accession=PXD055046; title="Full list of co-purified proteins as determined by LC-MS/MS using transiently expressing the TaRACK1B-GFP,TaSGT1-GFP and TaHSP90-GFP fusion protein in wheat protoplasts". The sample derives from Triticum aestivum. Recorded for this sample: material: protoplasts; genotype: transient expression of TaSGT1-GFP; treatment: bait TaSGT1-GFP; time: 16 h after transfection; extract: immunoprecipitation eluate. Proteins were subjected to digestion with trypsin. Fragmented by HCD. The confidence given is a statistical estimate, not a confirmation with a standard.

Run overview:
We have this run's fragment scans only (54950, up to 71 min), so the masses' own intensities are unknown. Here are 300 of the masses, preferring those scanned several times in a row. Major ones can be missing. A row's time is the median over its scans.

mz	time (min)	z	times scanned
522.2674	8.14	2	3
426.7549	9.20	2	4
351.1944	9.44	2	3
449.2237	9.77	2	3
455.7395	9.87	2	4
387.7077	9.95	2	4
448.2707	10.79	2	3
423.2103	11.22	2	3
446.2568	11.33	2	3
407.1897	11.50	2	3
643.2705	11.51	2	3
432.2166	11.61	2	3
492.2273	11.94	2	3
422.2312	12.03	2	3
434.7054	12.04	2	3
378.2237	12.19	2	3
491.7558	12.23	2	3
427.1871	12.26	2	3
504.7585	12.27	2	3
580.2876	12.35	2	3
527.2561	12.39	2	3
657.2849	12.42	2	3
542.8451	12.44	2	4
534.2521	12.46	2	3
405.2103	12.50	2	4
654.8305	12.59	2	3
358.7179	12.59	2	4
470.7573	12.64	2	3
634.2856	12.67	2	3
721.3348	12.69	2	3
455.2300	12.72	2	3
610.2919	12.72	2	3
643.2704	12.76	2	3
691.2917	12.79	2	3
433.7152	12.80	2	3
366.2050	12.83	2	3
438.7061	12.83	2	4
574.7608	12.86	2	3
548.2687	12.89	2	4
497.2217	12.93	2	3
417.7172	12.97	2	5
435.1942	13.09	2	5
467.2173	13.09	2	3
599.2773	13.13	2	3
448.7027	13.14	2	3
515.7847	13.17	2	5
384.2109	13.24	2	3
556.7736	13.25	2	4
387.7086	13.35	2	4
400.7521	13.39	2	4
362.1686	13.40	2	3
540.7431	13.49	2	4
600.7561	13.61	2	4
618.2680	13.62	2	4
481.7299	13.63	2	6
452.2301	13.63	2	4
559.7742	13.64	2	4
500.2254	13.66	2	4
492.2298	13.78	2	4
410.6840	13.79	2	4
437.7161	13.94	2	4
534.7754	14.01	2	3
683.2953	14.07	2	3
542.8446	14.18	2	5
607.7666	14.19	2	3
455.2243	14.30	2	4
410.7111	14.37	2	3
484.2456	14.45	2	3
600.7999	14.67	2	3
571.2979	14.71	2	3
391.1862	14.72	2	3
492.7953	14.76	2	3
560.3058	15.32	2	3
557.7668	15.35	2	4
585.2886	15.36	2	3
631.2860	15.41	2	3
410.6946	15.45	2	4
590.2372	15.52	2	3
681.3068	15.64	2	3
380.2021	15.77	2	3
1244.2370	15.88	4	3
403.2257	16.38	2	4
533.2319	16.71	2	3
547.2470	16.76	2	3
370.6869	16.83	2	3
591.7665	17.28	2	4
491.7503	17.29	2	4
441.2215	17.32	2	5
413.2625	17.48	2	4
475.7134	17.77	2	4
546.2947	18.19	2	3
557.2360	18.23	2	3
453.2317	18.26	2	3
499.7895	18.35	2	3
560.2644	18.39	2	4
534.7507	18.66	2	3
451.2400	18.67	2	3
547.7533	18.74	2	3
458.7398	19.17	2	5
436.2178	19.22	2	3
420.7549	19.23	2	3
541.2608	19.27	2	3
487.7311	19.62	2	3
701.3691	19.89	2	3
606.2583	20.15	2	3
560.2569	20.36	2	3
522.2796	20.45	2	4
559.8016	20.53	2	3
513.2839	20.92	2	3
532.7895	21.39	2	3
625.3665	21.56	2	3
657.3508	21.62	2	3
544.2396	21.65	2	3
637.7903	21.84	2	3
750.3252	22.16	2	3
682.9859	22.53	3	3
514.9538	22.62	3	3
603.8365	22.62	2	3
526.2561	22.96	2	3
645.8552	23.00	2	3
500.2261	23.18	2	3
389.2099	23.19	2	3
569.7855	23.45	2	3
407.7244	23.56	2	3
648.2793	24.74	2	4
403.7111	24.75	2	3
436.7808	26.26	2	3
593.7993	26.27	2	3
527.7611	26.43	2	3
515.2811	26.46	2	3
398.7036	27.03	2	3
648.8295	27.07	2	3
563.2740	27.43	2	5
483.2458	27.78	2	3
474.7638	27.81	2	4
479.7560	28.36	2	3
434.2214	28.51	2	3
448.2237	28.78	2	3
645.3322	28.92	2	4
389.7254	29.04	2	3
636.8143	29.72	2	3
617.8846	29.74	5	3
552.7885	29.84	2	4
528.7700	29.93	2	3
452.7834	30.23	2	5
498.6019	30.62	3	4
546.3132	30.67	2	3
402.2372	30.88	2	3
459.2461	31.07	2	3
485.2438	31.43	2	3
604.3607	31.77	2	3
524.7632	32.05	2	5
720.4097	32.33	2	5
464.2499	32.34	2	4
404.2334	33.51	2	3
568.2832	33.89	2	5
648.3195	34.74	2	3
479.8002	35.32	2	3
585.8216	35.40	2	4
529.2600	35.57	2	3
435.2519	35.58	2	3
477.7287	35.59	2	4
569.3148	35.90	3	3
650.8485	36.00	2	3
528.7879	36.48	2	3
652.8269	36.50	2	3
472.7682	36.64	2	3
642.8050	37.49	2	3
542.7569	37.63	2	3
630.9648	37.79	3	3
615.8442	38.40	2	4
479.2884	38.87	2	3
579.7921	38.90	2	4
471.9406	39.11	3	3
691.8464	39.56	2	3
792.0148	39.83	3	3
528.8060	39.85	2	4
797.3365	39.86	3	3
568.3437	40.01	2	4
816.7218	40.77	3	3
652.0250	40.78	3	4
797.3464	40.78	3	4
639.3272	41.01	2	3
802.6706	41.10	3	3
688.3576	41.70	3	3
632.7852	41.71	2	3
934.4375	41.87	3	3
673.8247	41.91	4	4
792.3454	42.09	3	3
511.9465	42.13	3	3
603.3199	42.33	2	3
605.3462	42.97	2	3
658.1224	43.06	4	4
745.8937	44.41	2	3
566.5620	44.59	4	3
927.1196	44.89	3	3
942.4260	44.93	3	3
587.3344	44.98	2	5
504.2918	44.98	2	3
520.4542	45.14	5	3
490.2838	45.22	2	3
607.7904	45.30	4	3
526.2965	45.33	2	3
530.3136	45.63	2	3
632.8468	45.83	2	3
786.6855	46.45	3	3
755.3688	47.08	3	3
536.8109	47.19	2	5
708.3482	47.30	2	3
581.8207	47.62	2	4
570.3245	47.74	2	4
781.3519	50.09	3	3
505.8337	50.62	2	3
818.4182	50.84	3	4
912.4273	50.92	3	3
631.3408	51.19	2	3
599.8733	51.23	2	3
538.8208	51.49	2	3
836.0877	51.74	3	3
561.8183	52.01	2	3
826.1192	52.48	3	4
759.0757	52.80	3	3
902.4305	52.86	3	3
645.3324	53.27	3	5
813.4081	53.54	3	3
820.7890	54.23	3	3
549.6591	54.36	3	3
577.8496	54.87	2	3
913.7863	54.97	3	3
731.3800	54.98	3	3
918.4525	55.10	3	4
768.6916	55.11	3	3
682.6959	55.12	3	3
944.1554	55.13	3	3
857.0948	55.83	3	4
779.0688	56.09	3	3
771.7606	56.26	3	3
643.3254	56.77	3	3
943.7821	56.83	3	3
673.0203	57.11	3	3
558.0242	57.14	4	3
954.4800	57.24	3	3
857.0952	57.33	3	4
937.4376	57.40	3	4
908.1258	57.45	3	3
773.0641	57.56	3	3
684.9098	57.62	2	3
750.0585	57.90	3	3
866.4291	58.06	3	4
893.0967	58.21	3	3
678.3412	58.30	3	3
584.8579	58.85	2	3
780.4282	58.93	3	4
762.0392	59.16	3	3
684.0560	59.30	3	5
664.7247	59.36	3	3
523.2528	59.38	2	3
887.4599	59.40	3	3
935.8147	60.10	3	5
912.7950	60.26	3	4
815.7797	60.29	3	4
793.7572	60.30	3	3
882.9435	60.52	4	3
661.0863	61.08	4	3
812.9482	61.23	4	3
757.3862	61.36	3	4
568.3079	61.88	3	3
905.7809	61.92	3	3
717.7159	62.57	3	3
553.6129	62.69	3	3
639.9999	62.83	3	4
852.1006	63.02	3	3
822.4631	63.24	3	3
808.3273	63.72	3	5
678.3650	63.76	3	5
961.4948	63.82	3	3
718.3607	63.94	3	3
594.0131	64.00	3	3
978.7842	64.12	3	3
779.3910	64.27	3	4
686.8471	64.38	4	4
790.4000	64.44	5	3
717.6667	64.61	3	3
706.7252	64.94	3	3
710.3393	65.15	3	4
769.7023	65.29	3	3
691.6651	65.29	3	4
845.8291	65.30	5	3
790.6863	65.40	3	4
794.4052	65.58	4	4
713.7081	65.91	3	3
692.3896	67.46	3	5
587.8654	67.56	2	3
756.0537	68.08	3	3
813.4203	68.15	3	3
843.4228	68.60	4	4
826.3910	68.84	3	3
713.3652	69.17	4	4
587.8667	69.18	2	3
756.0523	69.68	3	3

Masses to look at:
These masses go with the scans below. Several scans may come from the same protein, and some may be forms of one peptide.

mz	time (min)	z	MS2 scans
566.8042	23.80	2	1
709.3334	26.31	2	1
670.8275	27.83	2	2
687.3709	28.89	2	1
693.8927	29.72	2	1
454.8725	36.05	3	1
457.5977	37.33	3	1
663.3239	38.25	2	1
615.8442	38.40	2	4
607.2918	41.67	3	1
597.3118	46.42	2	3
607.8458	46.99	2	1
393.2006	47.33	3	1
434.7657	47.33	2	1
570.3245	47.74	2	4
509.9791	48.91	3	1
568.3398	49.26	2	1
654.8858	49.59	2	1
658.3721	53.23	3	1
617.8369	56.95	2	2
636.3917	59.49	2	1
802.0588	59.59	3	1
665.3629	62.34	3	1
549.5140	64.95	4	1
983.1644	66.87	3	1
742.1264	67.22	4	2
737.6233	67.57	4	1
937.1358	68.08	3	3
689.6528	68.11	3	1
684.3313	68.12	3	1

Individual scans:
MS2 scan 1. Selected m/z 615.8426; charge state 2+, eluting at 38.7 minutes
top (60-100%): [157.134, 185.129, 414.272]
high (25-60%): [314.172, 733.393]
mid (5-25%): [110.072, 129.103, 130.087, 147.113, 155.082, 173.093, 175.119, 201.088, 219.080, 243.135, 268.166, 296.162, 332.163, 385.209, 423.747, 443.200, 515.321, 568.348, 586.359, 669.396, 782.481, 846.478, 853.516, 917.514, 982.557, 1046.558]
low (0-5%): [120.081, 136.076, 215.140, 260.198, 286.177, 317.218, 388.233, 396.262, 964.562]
Interpretation: ALEALM(ox)ATPGLK - 99%
Marked peaks:
y1 +K: 147.11
y2 +L: 260.20
y3 +G: 317.22
y4 +P: 414.27
y5 +T: 515.32
y6 +A: 586.36
y7 +M(ox): 733.39
y8 +L: 846.48
y8++: 423.75
y9 +A: 917.51
y10 +E: 1046.56
b2 +AL: 185.13
b3 +E: 314.17
b4 +A: 385.21
y1-H2O: 129.10
y1-NH3: 130.09
y4-H2O: 396.26
y6-H2O: 568.35
y7-CH4SO: 669.40
y8-CH4SO: 782.48
y9-CH4SO: 853.52
y10-CH4SO: 982.56
b3-H2O: 296.16
a2: 157.13
a3: 286.18
int PG: 155.08
int AT: 173.09
int EA: 201.09
int LE-CO: 215.14
int M(ox)A: 219.08
int LE: 243.14
int PGL: 268.17
int ALM(ox): 332.16

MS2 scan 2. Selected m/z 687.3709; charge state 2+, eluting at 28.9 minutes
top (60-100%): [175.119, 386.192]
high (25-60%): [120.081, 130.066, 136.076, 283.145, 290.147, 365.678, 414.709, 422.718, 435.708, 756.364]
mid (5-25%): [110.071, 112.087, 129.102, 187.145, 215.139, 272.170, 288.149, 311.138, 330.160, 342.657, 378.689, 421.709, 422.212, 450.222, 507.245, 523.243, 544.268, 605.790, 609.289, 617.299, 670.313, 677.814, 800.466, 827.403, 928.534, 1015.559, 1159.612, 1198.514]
Interpretation: TLGSSGAGSSVVVPR - 90%
Marked peaks:
y1 +R: 175.12
y2 +P: 272.17
y8: 800.47
y10 +GA: 928.53
y11 +S: 1015.56
y13 +GS: 1159.61
b2 +TL: 215.14
a2: 187.15
immonium R-NH3: 112.09

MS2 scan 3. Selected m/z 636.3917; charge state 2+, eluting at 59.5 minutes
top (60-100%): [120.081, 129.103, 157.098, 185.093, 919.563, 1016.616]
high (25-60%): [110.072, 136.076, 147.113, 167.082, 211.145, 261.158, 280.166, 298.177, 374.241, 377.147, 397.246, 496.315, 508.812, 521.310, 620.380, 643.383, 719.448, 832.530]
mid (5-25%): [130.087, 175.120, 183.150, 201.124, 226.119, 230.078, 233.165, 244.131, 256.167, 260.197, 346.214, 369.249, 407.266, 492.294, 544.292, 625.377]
Interpretation: VGVPSIVVFLNK - 99%
Marked peaks:
y1 +K: 147.11
y2 +N: 261.16
y3 +L: 374.24
y4 +F: 521.31
y5 +V: 620.38
y6 +V: 719.45
y7 +I: 832.53
y8 +S: 919.56
y9 +P: 1016.62
y9++: 508.81
b2 +VG: 157.10
b3 +V: 256.17
y1-NH3: 130.09
y2-NH3: 244.13
a2: 129.10
int PS-H2O: 167.08
int PS: 185.09
int SI: 201.12
int PSI-H2O: 280.17
int PSI: 298.18
int VVF: 346.21
int VPSI: 397.25
int PSIVV: 496.32
int PSIVVF: 643.38
immonium F: 120.08

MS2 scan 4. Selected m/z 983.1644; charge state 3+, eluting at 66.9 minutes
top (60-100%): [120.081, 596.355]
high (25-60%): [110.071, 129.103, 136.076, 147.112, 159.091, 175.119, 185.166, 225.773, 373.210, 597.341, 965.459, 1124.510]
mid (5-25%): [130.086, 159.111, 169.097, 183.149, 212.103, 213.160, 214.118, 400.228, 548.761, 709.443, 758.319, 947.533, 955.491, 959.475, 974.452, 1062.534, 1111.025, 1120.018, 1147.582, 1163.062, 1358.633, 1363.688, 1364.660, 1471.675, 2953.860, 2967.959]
Interpretation: RGDNEWVD(-h2o)GIFSLIDSVDTHIPVPQR - 35%
Marked peaks:
y1 +R: 175.12
y3 +PQ: 400.23
y5 +PV: 596.36
y6 +I: 709.44
y8 +TH: 947.53
y12: 1363.69
b6: 758.32
b10: 1124.51
b12 +FS: 1358.63
b13 +L: 1471.68
b20++: 1120.02
b20-H2O++: 1111.03
immonium H: 110.07
immonium F: 120.08
immonium W: 159.09

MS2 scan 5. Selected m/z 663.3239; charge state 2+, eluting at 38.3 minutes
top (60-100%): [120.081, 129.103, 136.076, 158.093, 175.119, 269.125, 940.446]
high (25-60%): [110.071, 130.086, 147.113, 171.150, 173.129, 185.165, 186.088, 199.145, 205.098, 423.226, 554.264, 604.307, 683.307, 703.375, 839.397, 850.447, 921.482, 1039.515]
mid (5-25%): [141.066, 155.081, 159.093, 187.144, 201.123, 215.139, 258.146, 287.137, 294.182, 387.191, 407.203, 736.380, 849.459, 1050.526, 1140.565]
Interpretation: NATVTGVEMFQ(deam)K - 98%
Marked peaks:
y1 +K: 147.11
y3 +FQ(deam): 423.23
y4 +M: 554.26
y5 +E: 683.31
y7 +GV: 839.40
y8 +T: 940.45
y9 +V: 1039.52
y10 +T: 1140.57
b2 +NA: 186.09
b3 +T: 287.14
y1-H2O: 129.10
y1-NH3: 130.09
y2-H2O: 258.15
b3-H2O: 269.13
a2: 158.09
int TV-CO: 173.13
int TV: 201.12
int TGVE: 387.19
immonium F: 120.08

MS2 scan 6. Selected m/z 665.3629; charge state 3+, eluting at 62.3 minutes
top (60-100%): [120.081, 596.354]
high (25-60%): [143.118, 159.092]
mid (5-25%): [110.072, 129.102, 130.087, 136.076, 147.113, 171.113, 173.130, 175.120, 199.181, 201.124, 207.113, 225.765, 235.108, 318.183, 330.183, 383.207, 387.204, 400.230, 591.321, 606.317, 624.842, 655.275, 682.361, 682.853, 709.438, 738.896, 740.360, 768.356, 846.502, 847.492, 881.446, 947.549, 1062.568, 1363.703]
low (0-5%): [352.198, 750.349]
Interpretation: GIFSLIDSVDTHIPVPQR - 99%
Marked peaks:
y1 +R: 175.12
y3 +PQ: 400.23
y5 +PV: 596.35
y6 +I: 709.44
y7 +H: 846.50
y8 +T: 947.55
y9 +D: 1062.57
y11++ +SV: 624.84
y12 +D: 1363.70
y12++: 682.36
y13++ +I: 738.90
b2 +GI: 171.11
b3 +F: 318.18
y3-NH3: 383.21
b4-H2O: 387.20
a2: 143.12
int SL-CO: 173.13
int SL: 201.12
int FS-CO: 207.11
int FS: 235.11
int THI: 352.20
immonium H: 110.07
immonium F: 120.08

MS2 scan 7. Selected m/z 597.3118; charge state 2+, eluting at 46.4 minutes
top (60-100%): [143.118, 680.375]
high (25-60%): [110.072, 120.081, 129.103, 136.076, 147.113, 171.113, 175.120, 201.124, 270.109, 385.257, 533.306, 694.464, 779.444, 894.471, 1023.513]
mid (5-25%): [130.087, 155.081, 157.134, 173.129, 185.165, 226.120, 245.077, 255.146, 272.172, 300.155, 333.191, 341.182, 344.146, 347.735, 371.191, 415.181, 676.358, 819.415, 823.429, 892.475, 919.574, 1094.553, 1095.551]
Interpretation: AVEDVFSITGR - 99%
Marked peaks:
y1 +R: 175.12
y3 +TG: 333.19
y5 +SI: 533.31
y6 +F: 680.38
y7 +V: 779.44
y8 +D: 894.47
y9 +E: 1023.51
b2 +AV: 171.11
b3 +E: 300.16
b4 +D: 415.18
a2: 143.12
int SI-CO: 173.13
int SI: 201.12
int ED: 245.08
int VED: 344.15
immonium F: 120.08

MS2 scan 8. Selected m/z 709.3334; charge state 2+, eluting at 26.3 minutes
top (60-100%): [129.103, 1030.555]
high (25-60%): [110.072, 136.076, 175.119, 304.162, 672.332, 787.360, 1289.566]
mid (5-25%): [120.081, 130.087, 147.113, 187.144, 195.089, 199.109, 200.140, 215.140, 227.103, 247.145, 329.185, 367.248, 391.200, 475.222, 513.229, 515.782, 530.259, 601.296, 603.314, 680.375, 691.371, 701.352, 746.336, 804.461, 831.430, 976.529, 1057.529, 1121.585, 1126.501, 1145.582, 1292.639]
Interpretation: KYD(-h2o)EIDAAPEER - 60%; or KYDE(-h2o)IDAAPEER - 25%
Too few site-determining ions to place the modification firmly.
Marked peaks, assuming the first:
y1 +R: 175.12
y2 +E: 304.16
y4 +PE: 530.26
y5 +A: 601.30
y6 +A: 672.33
y7 +D: 787.36
y10 +D(-h2o)EI: 1126.50
y11 +Y: 1289.57
b6: 746.34
y4-NH3: 513.23
immonium Y: 136.08

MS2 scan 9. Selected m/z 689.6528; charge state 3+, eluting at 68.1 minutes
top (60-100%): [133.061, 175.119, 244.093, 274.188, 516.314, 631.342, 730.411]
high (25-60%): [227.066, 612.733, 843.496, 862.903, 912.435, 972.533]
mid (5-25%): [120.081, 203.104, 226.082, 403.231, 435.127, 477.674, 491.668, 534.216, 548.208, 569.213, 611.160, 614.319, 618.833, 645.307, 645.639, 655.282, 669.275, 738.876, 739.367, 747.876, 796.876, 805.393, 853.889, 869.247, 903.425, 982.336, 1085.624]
Interpretation: no reliable match

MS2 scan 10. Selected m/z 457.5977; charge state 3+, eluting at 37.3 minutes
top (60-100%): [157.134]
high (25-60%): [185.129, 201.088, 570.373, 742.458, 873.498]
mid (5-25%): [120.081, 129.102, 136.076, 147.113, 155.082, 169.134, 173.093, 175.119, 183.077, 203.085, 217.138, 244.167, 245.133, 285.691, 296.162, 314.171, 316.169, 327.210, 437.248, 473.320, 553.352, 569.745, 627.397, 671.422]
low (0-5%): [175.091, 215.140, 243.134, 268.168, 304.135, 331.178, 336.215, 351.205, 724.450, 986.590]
Relative to scan 1, the neutral mass is about 140.10 Da heavier. Recurring here: that scan's b2 and b3. Moved by the same mass: scan 1's y7 to 873.50 (y8 here), y8 to 986.59 (y9 here).
Interpretation: ALEALMATPGLKR - 99%
Marked peaks:
y1 +R: 175.12
y4 +GLK: 473.32
y5 +P: 570.37
y5++: 285.69
y6 +T: 671.42
y6++: 336.22
y7 +A: 742.46
y8 +M: 873.50
y9 +L: 986.59
b2 +AL: 185.13
b3 +E: 314.17
y5-NH3: 553.35
y6-H2O++: 327.21
y7-H2O: 724.45
b3-H2O: 296.16
a2: 157.13
int PG: 155.08
int AT: 173.09
int MA-CO: 175.09
int EA-H2O: 183.08
int EA: 201.09
int MA: 203.09
int LE-CO: 215.14
int LM-CO: 217.14
int LE: 243.13
int LM: 245.13
int PGL: 268.17
int MAT: 304.14
int ALM: 316.17

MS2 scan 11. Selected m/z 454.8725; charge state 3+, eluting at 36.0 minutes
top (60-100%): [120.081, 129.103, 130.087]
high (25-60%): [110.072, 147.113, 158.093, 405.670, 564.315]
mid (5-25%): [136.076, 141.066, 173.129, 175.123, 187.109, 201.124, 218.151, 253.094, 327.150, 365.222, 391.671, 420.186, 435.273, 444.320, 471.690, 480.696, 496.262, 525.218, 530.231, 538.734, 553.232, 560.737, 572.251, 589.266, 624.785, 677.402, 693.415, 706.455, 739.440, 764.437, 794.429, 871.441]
Interpretation: NATVTGVEMFQK with a calcium ion in place of two protons (+37.947 Da) (unlocalised) - 40%
Marked peaks:
y1 +K: 147.11
y9++: 538.73
y10++ +T: 589.27
y11++ +A: 624.79
y1-H2O: 129.10
y1-NH3: 130.09
y8-NH3++: 480.70
y9-NH3++: 530.23
a2: 158.09
immonium F: 120.08

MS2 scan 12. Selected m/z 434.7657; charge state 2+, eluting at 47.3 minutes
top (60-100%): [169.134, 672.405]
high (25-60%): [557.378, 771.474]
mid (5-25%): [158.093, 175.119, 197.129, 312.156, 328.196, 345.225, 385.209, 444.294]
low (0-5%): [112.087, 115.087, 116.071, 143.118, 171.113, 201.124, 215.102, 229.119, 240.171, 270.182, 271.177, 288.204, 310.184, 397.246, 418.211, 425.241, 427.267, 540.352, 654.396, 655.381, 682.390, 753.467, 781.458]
Interpretation: PVDLVGIR - 99%
Marked peaks:
y1 +R: 175.12
y2 +I: 288.20
y3 +G: 345.23
y4 +V: 444.29
y5 +L: 557.38
y6 +D: 672.41
y7 +V: 771.47
b2 +PV: 197.13
b3 +D: 312.16
b4 +L: 425.24
y1-NH3: 158.09
y2-NH3: 271.18
y3-NH3: 328.20
y4-NH3: 427.27
y5-NH3: 540.35
y6-H2O: 654.40
y6-NH3: 655.38
y7-H2O: 753.47
a2: 169.13
a4: 397.25
int GI-CO: 143.12
int GI: 171.11
int DL-CO: 201.12
int VD: 215.10
int DL: 229.12
int LVG: 270.18
int DLVG: 385.21
immonium R-NH3: 112.09

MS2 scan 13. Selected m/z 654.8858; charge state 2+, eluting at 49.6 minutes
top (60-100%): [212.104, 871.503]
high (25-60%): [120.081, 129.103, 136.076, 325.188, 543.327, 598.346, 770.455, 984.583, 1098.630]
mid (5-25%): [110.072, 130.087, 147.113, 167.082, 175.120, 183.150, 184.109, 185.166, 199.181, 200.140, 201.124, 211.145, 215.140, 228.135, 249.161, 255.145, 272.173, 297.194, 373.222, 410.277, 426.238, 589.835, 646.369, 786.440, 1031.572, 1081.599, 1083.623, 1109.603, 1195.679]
Interpretation: IPNITNLGLTPR - 99%
Marked peaks:
y1 +R: 175.12
y2 +P: 272.17
y3 +T: 373.22
y5 +GL: 543.33
y7 +NL: 770.46
y8 +T: 871.50
y9 +I: 984.58
y10 +N: 1098.63
y11 +P: 1195.68
y11++: 598.35
b2 +IP: 211.15
b3 +N: 325.19
y2-NH3: 255.15
y10-NH3: 1081.60
y11-NH3++: 589.84
a2: 183.15
a3: 297.19
p-NH3++: 646.37
int PN-CO: 184.11
int NI-CO: 200.14
int PN: 212.10
int IT: 215.14
int NI: 228.14
int PNIT: 426.24

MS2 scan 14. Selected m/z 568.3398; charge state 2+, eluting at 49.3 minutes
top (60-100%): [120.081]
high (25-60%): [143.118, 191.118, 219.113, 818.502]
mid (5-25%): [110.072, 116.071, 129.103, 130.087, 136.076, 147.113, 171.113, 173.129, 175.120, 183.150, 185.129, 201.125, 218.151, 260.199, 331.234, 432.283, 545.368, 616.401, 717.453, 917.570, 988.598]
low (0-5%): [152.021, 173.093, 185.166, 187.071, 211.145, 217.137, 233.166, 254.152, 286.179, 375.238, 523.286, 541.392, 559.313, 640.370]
Interpretation: FAVTTALTALK - 99%
Marked peaks:
y1 +K: 147.11
y2 +L: 260.20
y3 +A: 331.23
y4 +T: 432.28
y5 +L: 545.37
y6 +A: 616.40
y7 +T: 717.45
y8 +T: 818.50
y9 +V: 917.57
y10 +A: 988.60
b2 +FA: 219.11
y1-H2O: 129.10
y1-NH3: 130.09
a2: 191.12
int AV-CO: 143.12
int AV: 171.11
int TA: 173.09
int VT-CO: 173.13
int AL: 185.13
int VT: 201.13
int TAL: 286.18
immonium F: 120.08

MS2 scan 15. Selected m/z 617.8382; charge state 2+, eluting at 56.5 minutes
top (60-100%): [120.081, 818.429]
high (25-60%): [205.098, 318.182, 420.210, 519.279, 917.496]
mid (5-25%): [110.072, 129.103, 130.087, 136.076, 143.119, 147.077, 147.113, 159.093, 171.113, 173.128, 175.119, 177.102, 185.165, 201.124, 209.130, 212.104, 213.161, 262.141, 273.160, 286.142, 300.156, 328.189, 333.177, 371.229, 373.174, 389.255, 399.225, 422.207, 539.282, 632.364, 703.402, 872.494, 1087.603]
Interpretation: FGLVDAIVSADK - 99%
Marked peaks:
y1 +K: 147.11
y2 +D: 262.14
y3 +A: 333.18
y4 +S: 420.21
y5 +V: 519.28
y6 +I: 632.36
y7 +A: 703.40
y8 +D: 818.43
y9 +V: 917.50
y11 +GL: 1087.60
b2 +FG: 205.10
b3 +L: 318.18
y1-H2O: 129.10
y1-NH3: 130.09
a2: 177.10
int GL-CO: 143.12
int GL: 171.11
int LV-CO: 185.17
int LV: 213.16
int VDA: 286.14
int DAI: 300.16
int LVD: 328.19
int AIVS: 371.23
int VSAD: 373.17
int LVDA: 399.23
immonium F: 120.08

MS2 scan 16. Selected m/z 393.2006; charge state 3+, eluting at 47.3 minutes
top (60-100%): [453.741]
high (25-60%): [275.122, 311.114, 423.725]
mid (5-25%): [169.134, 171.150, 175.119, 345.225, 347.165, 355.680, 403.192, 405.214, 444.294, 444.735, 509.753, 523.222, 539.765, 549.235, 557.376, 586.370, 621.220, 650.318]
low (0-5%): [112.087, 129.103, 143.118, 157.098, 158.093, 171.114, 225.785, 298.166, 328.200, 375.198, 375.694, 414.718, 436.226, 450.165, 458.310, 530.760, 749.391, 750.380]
Relative to scan 12, this peptide measures about 309.06 Da heavier. Shared peaks include that scan's y1, y3, y4 and y5. Shifted by that mass: scan 12's b3 to 621.22 (b6 here).
Interpretation: VGDPVDLVGIR + a calcium ion in place of two protons (+37.947 Da) (site open) - 90%
Marked peaks:
y1 +R: 175.12
y3 +GI: 345.23
y4 +V: 444.29
y5 +L: 557.38
y6++ +D(ca): 355.68
y7++ +V: 405.21
y8++ +P: 453.74
y10++ +GD: 539.77
b2 +VG: 157.10
b6: 621.22
y1-NH3: 158.09
y3-NH3: 328.20
y6-NH3++: 347.17
y8-H2O++: 444.74
y10-H2O++: 530.76
a2: 129.10
int GI-CO: 143.12
int GI: 171.11
immonium R-NH3: 112.09

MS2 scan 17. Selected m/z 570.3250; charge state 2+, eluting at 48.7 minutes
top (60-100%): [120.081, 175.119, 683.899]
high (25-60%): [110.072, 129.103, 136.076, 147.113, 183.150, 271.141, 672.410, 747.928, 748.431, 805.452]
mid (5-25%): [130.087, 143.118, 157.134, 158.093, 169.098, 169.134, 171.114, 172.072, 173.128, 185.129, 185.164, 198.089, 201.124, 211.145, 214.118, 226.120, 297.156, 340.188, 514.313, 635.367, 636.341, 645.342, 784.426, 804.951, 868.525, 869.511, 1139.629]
Interpretation: VGDPVDLVGIR - 90%
Marked peaks:
y1 +R: 175.12
y6: 672.41
y8 +PV: 868.53
y1-NH3: 158.09
a2: 129.10

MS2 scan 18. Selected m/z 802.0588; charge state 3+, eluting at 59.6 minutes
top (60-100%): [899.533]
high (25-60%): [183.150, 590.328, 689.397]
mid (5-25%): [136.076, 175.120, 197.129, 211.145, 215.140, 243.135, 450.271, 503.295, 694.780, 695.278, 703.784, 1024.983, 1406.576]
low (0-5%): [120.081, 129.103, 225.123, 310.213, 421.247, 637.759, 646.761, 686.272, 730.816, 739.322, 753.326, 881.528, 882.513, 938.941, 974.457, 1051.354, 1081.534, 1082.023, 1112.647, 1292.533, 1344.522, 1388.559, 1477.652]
Interpretation: ELLTAYEYDGDNVPIVSGSALR with a sodium ion in place of a proton (+21.982 Da) (unlocalised) - 90%
Marked peaks:
y1 +R: 175.12
y5: 503.30
y6 +S: 590.33
y7 +V: 689.40
y9 +PI: 899.53
y9++: 450.27
y11 +NV: 1112.65
y17++: 938.94
y18++ +A: 974.46
y19++ +T: 1024.98
y20++ +L: 1081.53
b2 +EL: 243.14
b11: 1292.53
b12 +N: 1406.58
y9-H2O: 881.53
y9-NH3: 882.51
b2-H2O: 225.12
b12-H2O: 1388.56
a2: 215.14
int PI-CO: 183.15
int VP: 197.13
int PI: 211.15
int VPI: 310.21
immonium Y: 136.08

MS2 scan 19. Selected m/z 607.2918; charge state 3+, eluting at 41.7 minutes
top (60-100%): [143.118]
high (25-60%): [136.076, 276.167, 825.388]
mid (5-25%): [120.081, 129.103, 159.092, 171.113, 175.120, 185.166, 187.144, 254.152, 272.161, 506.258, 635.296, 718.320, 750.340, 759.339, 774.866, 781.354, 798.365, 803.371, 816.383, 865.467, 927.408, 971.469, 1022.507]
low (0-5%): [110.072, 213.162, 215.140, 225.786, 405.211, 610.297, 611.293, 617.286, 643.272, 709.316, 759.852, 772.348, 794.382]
Interpretation: GITINTATVEYETETR and a sodium ion in place of a proton (+21.982 Da), position not fixed by the fragments - 90%
Marked peaks:
y1 +R: 175.12
y2 +T: 276.17
y3 +E: 405.21
y4 +T: 506.26
y5 +E: 635.30
y6 +Y: 798.37
y12++: 718.32
y13++ +I: 774.87
y14++ +T: 825.39
b2 +GI: 171.11
b3 +T: 272.16
b10: 1022.51
y5-H2O: 617.29
y12-H2O++: 709.32
y14-H2O++: 816.38
b3-H2O: 254.15
a2: 143.12
int IT-CO: 187.14
int IT: 215.14
immonium Y: 136.08

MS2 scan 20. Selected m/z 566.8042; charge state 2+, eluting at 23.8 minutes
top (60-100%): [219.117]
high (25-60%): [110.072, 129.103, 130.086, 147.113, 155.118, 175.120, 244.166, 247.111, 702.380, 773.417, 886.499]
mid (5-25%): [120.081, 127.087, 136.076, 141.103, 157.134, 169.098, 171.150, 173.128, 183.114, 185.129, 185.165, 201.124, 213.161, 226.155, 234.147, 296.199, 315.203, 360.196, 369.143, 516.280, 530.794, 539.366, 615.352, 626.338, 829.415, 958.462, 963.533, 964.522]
Interpretation: M(ox)VLASVGGSAPK - 99%
Marked peaks:
y1 +K: 147.11
y2 +P: 244.17
y3 +A: 315.20
y6 +GGS: 516.28
y7 +V: 615.35
y8 +S: 702.38
y9 +A: 773.42
y10 +L: 886.50
b2 +M(ox)V: 247.11
b3 +L: 360.20
y1-H2O: 129.10
y1-NH3: 130.09
y2-H2O: 226.16
b2-CH4SO: 183.11
b3-CH4SO: 296.20
a2: 219.12
int AP-CO: 141.10
int LA-CO: 157.13
int AP: 169.10
int LA: 185.13
int VL-CO: 185.17
int VL: 213.16

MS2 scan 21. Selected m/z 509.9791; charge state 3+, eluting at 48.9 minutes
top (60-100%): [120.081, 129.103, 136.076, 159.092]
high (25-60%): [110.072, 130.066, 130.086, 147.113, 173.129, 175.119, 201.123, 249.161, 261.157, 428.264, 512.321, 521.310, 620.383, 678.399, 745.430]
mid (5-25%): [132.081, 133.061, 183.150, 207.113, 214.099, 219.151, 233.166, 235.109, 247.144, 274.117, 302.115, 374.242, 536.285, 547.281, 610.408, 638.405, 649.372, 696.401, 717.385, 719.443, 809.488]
Against scan 3, this peptide measures about 256.15 Da heavier. The peaks in common include that scan's y1, y2, y3, y4, y5 and y6. Moved by the same mass: scan 3's b3 to 512.32 (b5 here).
Interpretation: KQVGVPSIVVFLNK - 99%
Marked peaks:
y1 +K: 147.11
y2 +N: 261.16
y3 +L: 374.24
y4 +F: 521.31
y5 +V: 620.38
y6 +V: 719.44
b5: 512.32
b7 +PS: 696.40
b8 +I: 809.49
y1-H2O: 129.10
y1-NH3: 130.09
b2-H2O++: 120.08
b7-H2O: 678.40

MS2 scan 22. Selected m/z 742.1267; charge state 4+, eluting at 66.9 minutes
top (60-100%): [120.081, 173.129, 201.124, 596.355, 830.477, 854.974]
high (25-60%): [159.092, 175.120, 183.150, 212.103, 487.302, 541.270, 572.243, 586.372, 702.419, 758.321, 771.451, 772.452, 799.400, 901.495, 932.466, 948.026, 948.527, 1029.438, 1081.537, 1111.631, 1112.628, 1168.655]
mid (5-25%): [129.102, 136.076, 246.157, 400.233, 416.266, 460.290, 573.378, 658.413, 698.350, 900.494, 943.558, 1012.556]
Against scan 6, the neutral mass is about 971.41 Da heavier. Shared peaks include scan 6's y1, y3 and y5.
Interpretation: RGDNEWVDGIFSLIDSVDTHIPVPQR - 60%
Marked peaks:
y1 +R: 175.12
y3 +PQ: 400.23
y5 +PV: 596.36
b5: 572.24
b6 +W: 758.32
b9 +VDG: 1029.44
immonium F: 120.08
immonium W: 159.09
Probably co-isolated: ISLSPVQQSLGPLENAVAGIAR (3+, m/z 740.75): b2 201.12, y2 246.16, y5 487.30, y6 586.37, y8 771.45, y9 900.49

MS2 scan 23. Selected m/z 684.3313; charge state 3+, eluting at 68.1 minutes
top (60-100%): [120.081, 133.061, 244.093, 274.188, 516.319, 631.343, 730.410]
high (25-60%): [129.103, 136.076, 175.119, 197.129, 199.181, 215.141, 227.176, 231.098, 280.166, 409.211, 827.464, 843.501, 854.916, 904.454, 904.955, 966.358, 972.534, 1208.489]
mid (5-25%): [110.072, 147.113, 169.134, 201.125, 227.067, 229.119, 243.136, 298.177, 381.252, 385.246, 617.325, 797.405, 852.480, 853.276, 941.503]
Interpretation: DQVDDEELLELVDLEVR with a sodium ion in place of a proton (+21.982 Da); the site is not settled - 90%
Marked peaks:
y1 +R: 175.12
y2 +V: 274.19
y4 +LE: 516.32
y5 +D: 631.34
y6 +V: 730.41
y7 +L: 843.50
y8 +E: 972.53
y13++: 797.41
y14++ +D: 854.92
y15++ +V: 904.45
b2 +DQ: 244.09
b7: 853.28
b8 +L: 966.36
b10 +LE: 1208.49
b2-NH3: 227.07
int LL-CO: 199.18
int DL-CO: 201.13
int EL-CO: 215.14
int LL: 227.18
int DL: 229.12
int EL: 243.14
y15++ iso1: 904.96

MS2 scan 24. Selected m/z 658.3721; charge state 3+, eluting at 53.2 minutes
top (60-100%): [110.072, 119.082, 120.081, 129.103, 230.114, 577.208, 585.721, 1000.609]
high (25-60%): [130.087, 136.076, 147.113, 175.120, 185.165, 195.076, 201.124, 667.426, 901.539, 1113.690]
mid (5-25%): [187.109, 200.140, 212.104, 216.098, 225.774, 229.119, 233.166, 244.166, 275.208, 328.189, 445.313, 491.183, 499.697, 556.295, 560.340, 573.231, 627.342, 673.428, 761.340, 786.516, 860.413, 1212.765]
Interpretation: TQQTSSQVIVDLLDVAKK - 90%
Marked peaks:
y1 +K: 147.11
y2 +K: 275.21
y4 +VA: 445.31
y5 +D: 560.34
y6 +L: 673.43
y7 +L: 786.52
y8 +D: 901.54
y9 +V: 1000.61
y10 +I: 1113.69
y11 +V: 1212.77
b2 +TQ: 230.11
b7: 761.34
b8 +V: 860.41
y1-H2O: 129.10
y1-NH3: 130.09
b2-H2O: 212.10
int IVD: 328.19

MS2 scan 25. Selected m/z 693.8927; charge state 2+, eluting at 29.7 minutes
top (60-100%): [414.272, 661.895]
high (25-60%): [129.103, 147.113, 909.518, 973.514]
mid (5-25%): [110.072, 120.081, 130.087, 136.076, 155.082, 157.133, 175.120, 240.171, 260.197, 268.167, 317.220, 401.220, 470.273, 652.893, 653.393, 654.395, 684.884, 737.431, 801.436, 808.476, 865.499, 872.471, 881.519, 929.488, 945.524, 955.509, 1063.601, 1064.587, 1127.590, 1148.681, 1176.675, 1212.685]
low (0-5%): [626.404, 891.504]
Against scan 1, this peptide measures about 156.10 Da heavier. Recurring here: scan 1's y1, y2, y3 and y4. Shifted by that mass: scan 1's b3 to 470.27 (b4 here).
Interpretation: RALEALM(ox)ATPGLK - 99%
Marked peaks:
y1 +K: 147.11
y2 +L: 260.20
y3 +G: 317.22
y4 +P: 414.27
b4: 470.27
b6 +AL: 654.40
b7 +M(ox): 801.44
b7++: 401.22
b8 +A: 872.47
b9 +T: 973.51
b11 +PG: 1127.59
y1-H2O: 129.10
y1-NH3: 130.09
b7-CH4SO: 737.43
b9-CH4SO: 909.52
b9-H2O: 955.51
b12-CH4SO: 1176.68
a6: 626.40
a9: 945.52
p-CH4SO++: 661.90
p-H2O++: 684.88
int PGL: 268.17

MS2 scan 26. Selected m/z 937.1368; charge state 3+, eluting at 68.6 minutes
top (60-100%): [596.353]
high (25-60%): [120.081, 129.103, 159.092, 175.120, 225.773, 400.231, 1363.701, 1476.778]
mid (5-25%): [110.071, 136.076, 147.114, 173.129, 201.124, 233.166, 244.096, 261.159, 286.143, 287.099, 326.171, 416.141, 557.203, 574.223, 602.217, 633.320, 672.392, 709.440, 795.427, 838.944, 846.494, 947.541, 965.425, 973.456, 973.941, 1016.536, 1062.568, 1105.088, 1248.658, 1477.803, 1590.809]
Relative to scan 6, the neutral mass is about 815.32 Da heavier. Shared peaks include scan 6's y1, y3, y5, y6, y7, y8, y9 and y12.
Interpretation: GDNEWVDGIFSLIDSVDTHIPVPQR - 90%
Marked peaks:
y1 +R: 175.12
y3 +PQ: 400.23
y5 +PV: 596.35
y6 +I: 709.44
y7 +H: 846.49
y8 +T: 947.54
y9 +D: 1062.57
y11 +SV: 1248.66
y12 +D: 1363.70
y13 +I: 1476.78
y14++ +L: 795.43
y15++ +S: 838.94
b3 +GDN: 287.10
b4 +E: 416.14
b5 +W: 602.22
a5: 574.22
int SL-CO: 173.13
int SL: 201.12
int IF-CO: 233.17
int IF: 261.16
immonium H: 110.07
immonium F: 120.08
immonium W: 159.09

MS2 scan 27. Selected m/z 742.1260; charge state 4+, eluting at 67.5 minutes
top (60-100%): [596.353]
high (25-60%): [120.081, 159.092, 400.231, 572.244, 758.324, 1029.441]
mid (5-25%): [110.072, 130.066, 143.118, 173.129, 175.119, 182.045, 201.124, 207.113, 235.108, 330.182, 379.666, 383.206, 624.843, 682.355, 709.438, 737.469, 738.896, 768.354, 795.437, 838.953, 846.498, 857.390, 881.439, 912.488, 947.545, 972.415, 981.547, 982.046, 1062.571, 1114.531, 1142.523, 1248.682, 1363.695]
Against scan 26, this peptide measures about 156.09 Da heavier. Shared peaks include scan 26's y6, y7, y8, y9, y11, y12, y14++ and y15++.
Interpretation: RGDNEWVDGIFSLIDSVDTHIPVPQR - 99%
Marked peaks:
y1 +R: 175.12
y3 +PQ: 400.23
y5 +PV: 596.35
y6 +I: 709.44
y7 +H: 846.50
y8 +T: 947.55
y9 +D: 1062.57
y11 +SV: 1248.68
y11++: 624.84
y12 +D: 1363.70
y12++: 682.36
y13++ +I: 738.90
y14++ +L: 795.44
y15++ +S: 838.95
y16++ +F: 912.49
b5: 572.24
b6 +W: 758.32
b6++: 379.67
b7 +V: 857.39
b8 +D: 972.42
b9 +G: 1029.44
b10 +I: 1142.52
y3-NH3: 383.21
a10: 1114.53
int SL-CO: 173.13
int SL: 201.12
int FS-CO: 207.11
int FS: 235.11
immonium H: 110.07
immonium F: 120.08
immonium W: 159.09

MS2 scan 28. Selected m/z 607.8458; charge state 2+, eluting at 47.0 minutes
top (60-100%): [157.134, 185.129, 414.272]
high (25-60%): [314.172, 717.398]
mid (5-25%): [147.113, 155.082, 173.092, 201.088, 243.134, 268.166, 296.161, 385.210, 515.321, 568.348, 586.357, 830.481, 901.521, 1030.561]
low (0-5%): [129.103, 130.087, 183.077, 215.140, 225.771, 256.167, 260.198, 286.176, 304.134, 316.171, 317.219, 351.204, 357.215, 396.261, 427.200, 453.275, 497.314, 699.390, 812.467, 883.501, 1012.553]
Compared with scan 1, the neutral mass is about 15.99 Da lighter. The peaks in common include that scan's b3, b4, y1, y2, y3, y4, y5 and y6. Moved by the same mass: that scan's y7 to 717.40, y8 to 830.48, y9 to 901.52, y10 to 1030.56.
Interpretation: ALEALMATPGLK - 99%
Marked peaks:
y1 +K: 147.11
y2 +L: 260.20
y3 +G: 317.22
y4 +P: 414.27
y5 +T: 515.32
y6 +A: 586.36
y7 +M: 717.40
y8 +L: 830.48
y9 +A: 901.52
y10 +E: 1030.56
b2 +AL: 185.13
b3 +E: 314.17
b4 +A: 385.21
y1-H2O: 129.10
y1-NH3: 130.09
y4-H2O: 396.26
y5-H2O: 497.31
y6-H2O: 568.35
y7-H2O: 699.39
y8-H2O: 812.47
y9-H2O: 883.50
y10-H2O: 1012.55
b3-H2O: 296.16
a2: 157.13
a3: 286.18
a4: 357.22
int PG: 155.08
int AT: 173.09
int EA-H2O: 183.08
int EA: 201.09
int LE-CO: 215.14
int LE: 243.13
int PGL: 268.17
int MAT: 304.13
int ALM: 316.17

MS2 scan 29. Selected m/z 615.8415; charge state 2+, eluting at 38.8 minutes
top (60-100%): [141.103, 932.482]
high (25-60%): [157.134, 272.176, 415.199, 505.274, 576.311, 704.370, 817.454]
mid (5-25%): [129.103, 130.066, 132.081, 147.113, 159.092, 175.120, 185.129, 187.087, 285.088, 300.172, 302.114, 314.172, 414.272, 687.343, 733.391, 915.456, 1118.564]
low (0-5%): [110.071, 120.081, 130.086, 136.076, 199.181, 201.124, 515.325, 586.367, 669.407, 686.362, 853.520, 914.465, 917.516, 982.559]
The same precursor as scan 1 and at about the same time. The peaks in common include that scan's b2, b3, y1, y4, y5, y7 and y9.
Interpretation: ALEALM(ox)ATPGLK - 99%
Marked peaks:
y1 +K: 147.11
y4 +PGL: 414.27
y5 +T: 515.33
y7 +M(ox)A: 733.39
y9 +AL: 917.52
b2 +AL: 185.13
b3 +E: 314.17
b9: 914.47
y1-H2O: 129.10
y1-NH3: 130.09
y9-CH4SO: 853.52
y10-CH4SO: 982.56
a2: 157.13

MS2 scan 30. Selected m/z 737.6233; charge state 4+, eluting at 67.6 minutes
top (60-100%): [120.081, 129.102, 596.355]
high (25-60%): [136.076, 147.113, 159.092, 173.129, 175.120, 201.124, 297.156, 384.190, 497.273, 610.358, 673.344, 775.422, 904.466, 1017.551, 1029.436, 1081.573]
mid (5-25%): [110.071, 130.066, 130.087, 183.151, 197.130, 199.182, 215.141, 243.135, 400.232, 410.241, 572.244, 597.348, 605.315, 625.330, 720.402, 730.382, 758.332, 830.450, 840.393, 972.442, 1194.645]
Interpretation: RGDNEWVDGIFSLID(-h2o)SVDTHIPVPQR - 10%; or RGDNEWVDGIFSLIDSVD(-h2o)THIPVPQR - 10%; or RGDNEWVDGIFSLIDSVDT(-h2o)HIPVPQR - 10%; or RGDNEWVDGIFSLIDS(-h2o)VDTHIPVPQR - 5%
Too few site-determining ions to place the modification firmly.
Marked peaks, assuming the first:
y1 +R: 175.12
y3 +PQ: 400.23
y5 +PV: 596.36
y12++: 673.34
b5: 572.24
b6 +W: 758.33
b9 +VDG: 1029.44
immonium H: 110.07
immonium F: 120.08
immonium W: 159.09

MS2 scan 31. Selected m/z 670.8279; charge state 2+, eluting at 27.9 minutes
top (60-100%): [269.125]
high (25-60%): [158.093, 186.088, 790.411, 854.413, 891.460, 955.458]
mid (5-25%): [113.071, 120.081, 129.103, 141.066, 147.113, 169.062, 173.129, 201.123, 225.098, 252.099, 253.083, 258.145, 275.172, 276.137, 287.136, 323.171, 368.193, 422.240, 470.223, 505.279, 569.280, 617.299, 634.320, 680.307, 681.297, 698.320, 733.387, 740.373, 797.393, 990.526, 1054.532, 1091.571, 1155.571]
Compared with scan 5, this peptide measures about 15.01 Da heavier. The peaks in common include scan 5's b2, b3 and y1. Moved by the same mass: that scan's y4 to 569.28, y5 to 698.32, y7 to 854.41, y8 to 955.46, y9 to 1054.53.
Interpretation: NATVTGVEM(ox)FQK - 99%
Marked peaks:
y1 +K: 147.11
y2 +Q: 275.17
y3 +F: 422.24
y4 +M(ox): 569.28
y5 +E: 698.32
y6 +V: 797.39
y7 +G: 854.41
y8 +T: 955.46
y9 +V: 1054.53
y10 +T: 1155.57
b2 +NA: 186.09
b3 +T: 287.14
y1-H2O: 129.10
y2-NH3: 258.15
y4-CH4SO: 505.28
y5-CH4SO: 634.32
y5-H2O: 680.31
y5-NH3: 681.30
y6-CH4SO: 733.39
y7-CH4SO: 790.41
y8-CH4SO: 891.46
y9-CH4SO: 990.53
y10-CH4SO: 1091.57
b2-NH3: 169.06
b3-H2O: 269.13
b4-H2O: 368.19
b5-NH3: 470.22
a2: 158.09
int TV-CO: 173.13
int TV: 201.12
int FQ: 276.14
immonium F: 120.08

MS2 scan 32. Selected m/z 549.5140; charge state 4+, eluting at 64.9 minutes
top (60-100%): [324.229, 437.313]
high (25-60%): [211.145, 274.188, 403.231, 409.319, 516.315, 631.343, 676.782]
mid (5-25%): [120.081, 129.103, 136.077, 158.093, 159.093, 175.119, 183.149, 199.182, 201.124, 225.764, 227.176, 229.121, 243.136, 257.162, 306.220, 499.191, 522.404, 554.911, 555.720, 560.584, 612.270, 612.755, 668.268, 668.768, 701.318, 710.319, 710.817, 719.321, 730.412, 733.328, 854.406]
Interpretation: not identified

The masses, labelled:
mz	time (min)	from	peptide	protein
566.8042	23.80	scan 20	M(ox)VLASVGGSAPK	Elongation factor Tu (A0A9R1LJ63)
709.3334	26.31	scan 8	KYD(-h2o)EIDAAPEER (site uncertain)	Elongation factor Tu (A0A9R1LJ63)
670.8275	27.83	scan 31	NATVTGVEM(ox)FQK	Elongation factor Tu (A0A9R1LJ63)
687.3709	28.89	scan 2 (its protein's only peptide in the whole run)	TLGSSGAGSSVVVPR	UBC core domain-containing protein (W5FTF6) (rests on one peptide)
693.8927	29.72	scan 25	RALEALM(ox)ATPGLK	Elongation factor Tu (A0A9R1LJ63)
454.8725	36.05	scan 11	NATVTGVEMFQK and a calcium ion in place of two protons (+37.947 Da), position not fixed by the fragments (only a guess)	Elongation factor Tu (A0A9R1LJ63), if the peptide is right
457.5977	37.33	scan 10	ALEALMATPGLKR	Elongation factor Tu (A0A9R1LJ63)
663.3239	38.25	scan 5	NATVTGVEMFQ(deam)K	Elongation factor Tu (A0A9R1LJ63)
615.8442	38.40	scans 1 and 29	ALEALM(ox)ATPGLK	Elongation factor Tu (A0A9R1LJ63)
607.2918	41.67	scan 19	GITINTATVEYETETR with a sodium ion in place of a proton (+21.982 Da) (unlocalised)	Elongation factor Tu (A0A9R1LJ63)
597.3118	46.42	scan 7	AVEDVFSITGR	Elongation factor Tu (A0A9R1LJ63)
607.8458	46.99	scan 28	ALEALMATPGLK	Elongation factor Tu (A0A9R1LJ63)
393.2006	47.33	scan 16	VGDPVDLVGIR + a calcium ion in place of two protons (+37.947 Da) (site open)	Elongation factor Tu (A0A9R1LJ63)
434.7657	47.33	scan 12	PVDLVGIR	Elongation factor Tu (A0A9R1LJ63)
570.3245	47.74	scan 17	VGDPVDLVGIR	Elongation factor Tu (A0A9R1LJ63)
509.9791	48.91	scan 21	KQVGVPSIVVFLNK	Elongation factor Tu (A0A9R1LJ63)
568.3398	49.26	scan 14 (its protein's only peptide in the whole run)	FAVTTALTALK	Carboxypeptidase (A0A3B6RFN6) (rests on one peptide)
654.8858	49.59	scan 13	IPNITNLGLTPR	Uncharacterized protein (A0A3B5Y0N6)
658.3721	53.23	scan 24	TQQTSSQVIVDLLDVAKK	Uncharacterized protein (A0A3B5Y0N6)
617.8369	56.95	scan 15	FGLVDAIVSADK	Uncharacterized protein (A0A3B5Y0N6)
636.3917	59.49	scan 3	VGVPSIVVFLNK	Elongation factor Tu (A0A9R1LJ63)
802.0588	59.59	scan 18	ELLTAYEYDGDNVPIVSGSALR and a sodium ion in place of a proton (+21.982 Da), position not fixed by the fragments	Elongation factor Tu (A0A9R1LJ63)
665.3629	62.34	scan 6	GIFSLIDSVDTHIPVPQR	Elongation factor Tu (A0A9R1LJ63)
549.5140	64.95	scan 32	unassigned	-
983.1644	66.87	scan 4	RGDNEWVD(-h2o)GIFSLIDSVDTHIPVPQR (only a guess)	Elongation factor Tu (A0A9R1LJ63), if the peptide is right
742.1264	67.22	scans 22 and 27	RGDNEWVDGIFSLIDSVDTHIPVPQR	Elongation factor Tu (A0A9R1LJ63)
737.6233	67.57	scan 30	RGDNEWVDGIFSLID(-h2o)SVDTHIPVPQR (only a guess)	Elongation factor Tu (A0A9R1LJ63), if the peptide is right
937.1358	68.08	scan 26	GDNEWVDGIFSLIDSVDTHIPVPQR	Elongation factor Tu (A0A9R1LJ63)
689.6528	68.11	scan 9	unassigned	-
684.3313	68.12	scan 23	DQVDDEELLELVDLEVR with a sodium ion in place of a proton (+21.982 Da); the site is not settled	Elongation factor Tu (A0A9R1LJ63)

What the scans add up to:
- Scans 1, 3, 5, 6, 7, 8, 10, 12, 16, 17, 18, 19, 20, 21, 23, 25, 26, 27, 28, 29 and 31: 17 peptides of Elongation factor Tu (CFC21_092695, A0A9R1LJ63). These scans cover residues 95-118, 121-136, 185-198, 200-276, 285-295, 310-320 and 324-335 of its 470 residues. Scans 4, 11, 22 and 30 may belong here too.
- Scans 13, 15 and 24: 3 peptides of Uncharacterized protein (LOC123053285, A0A3B5Y0N6). These scans cover residues 174-185, 292-303 and 458-475 of its 719 residues.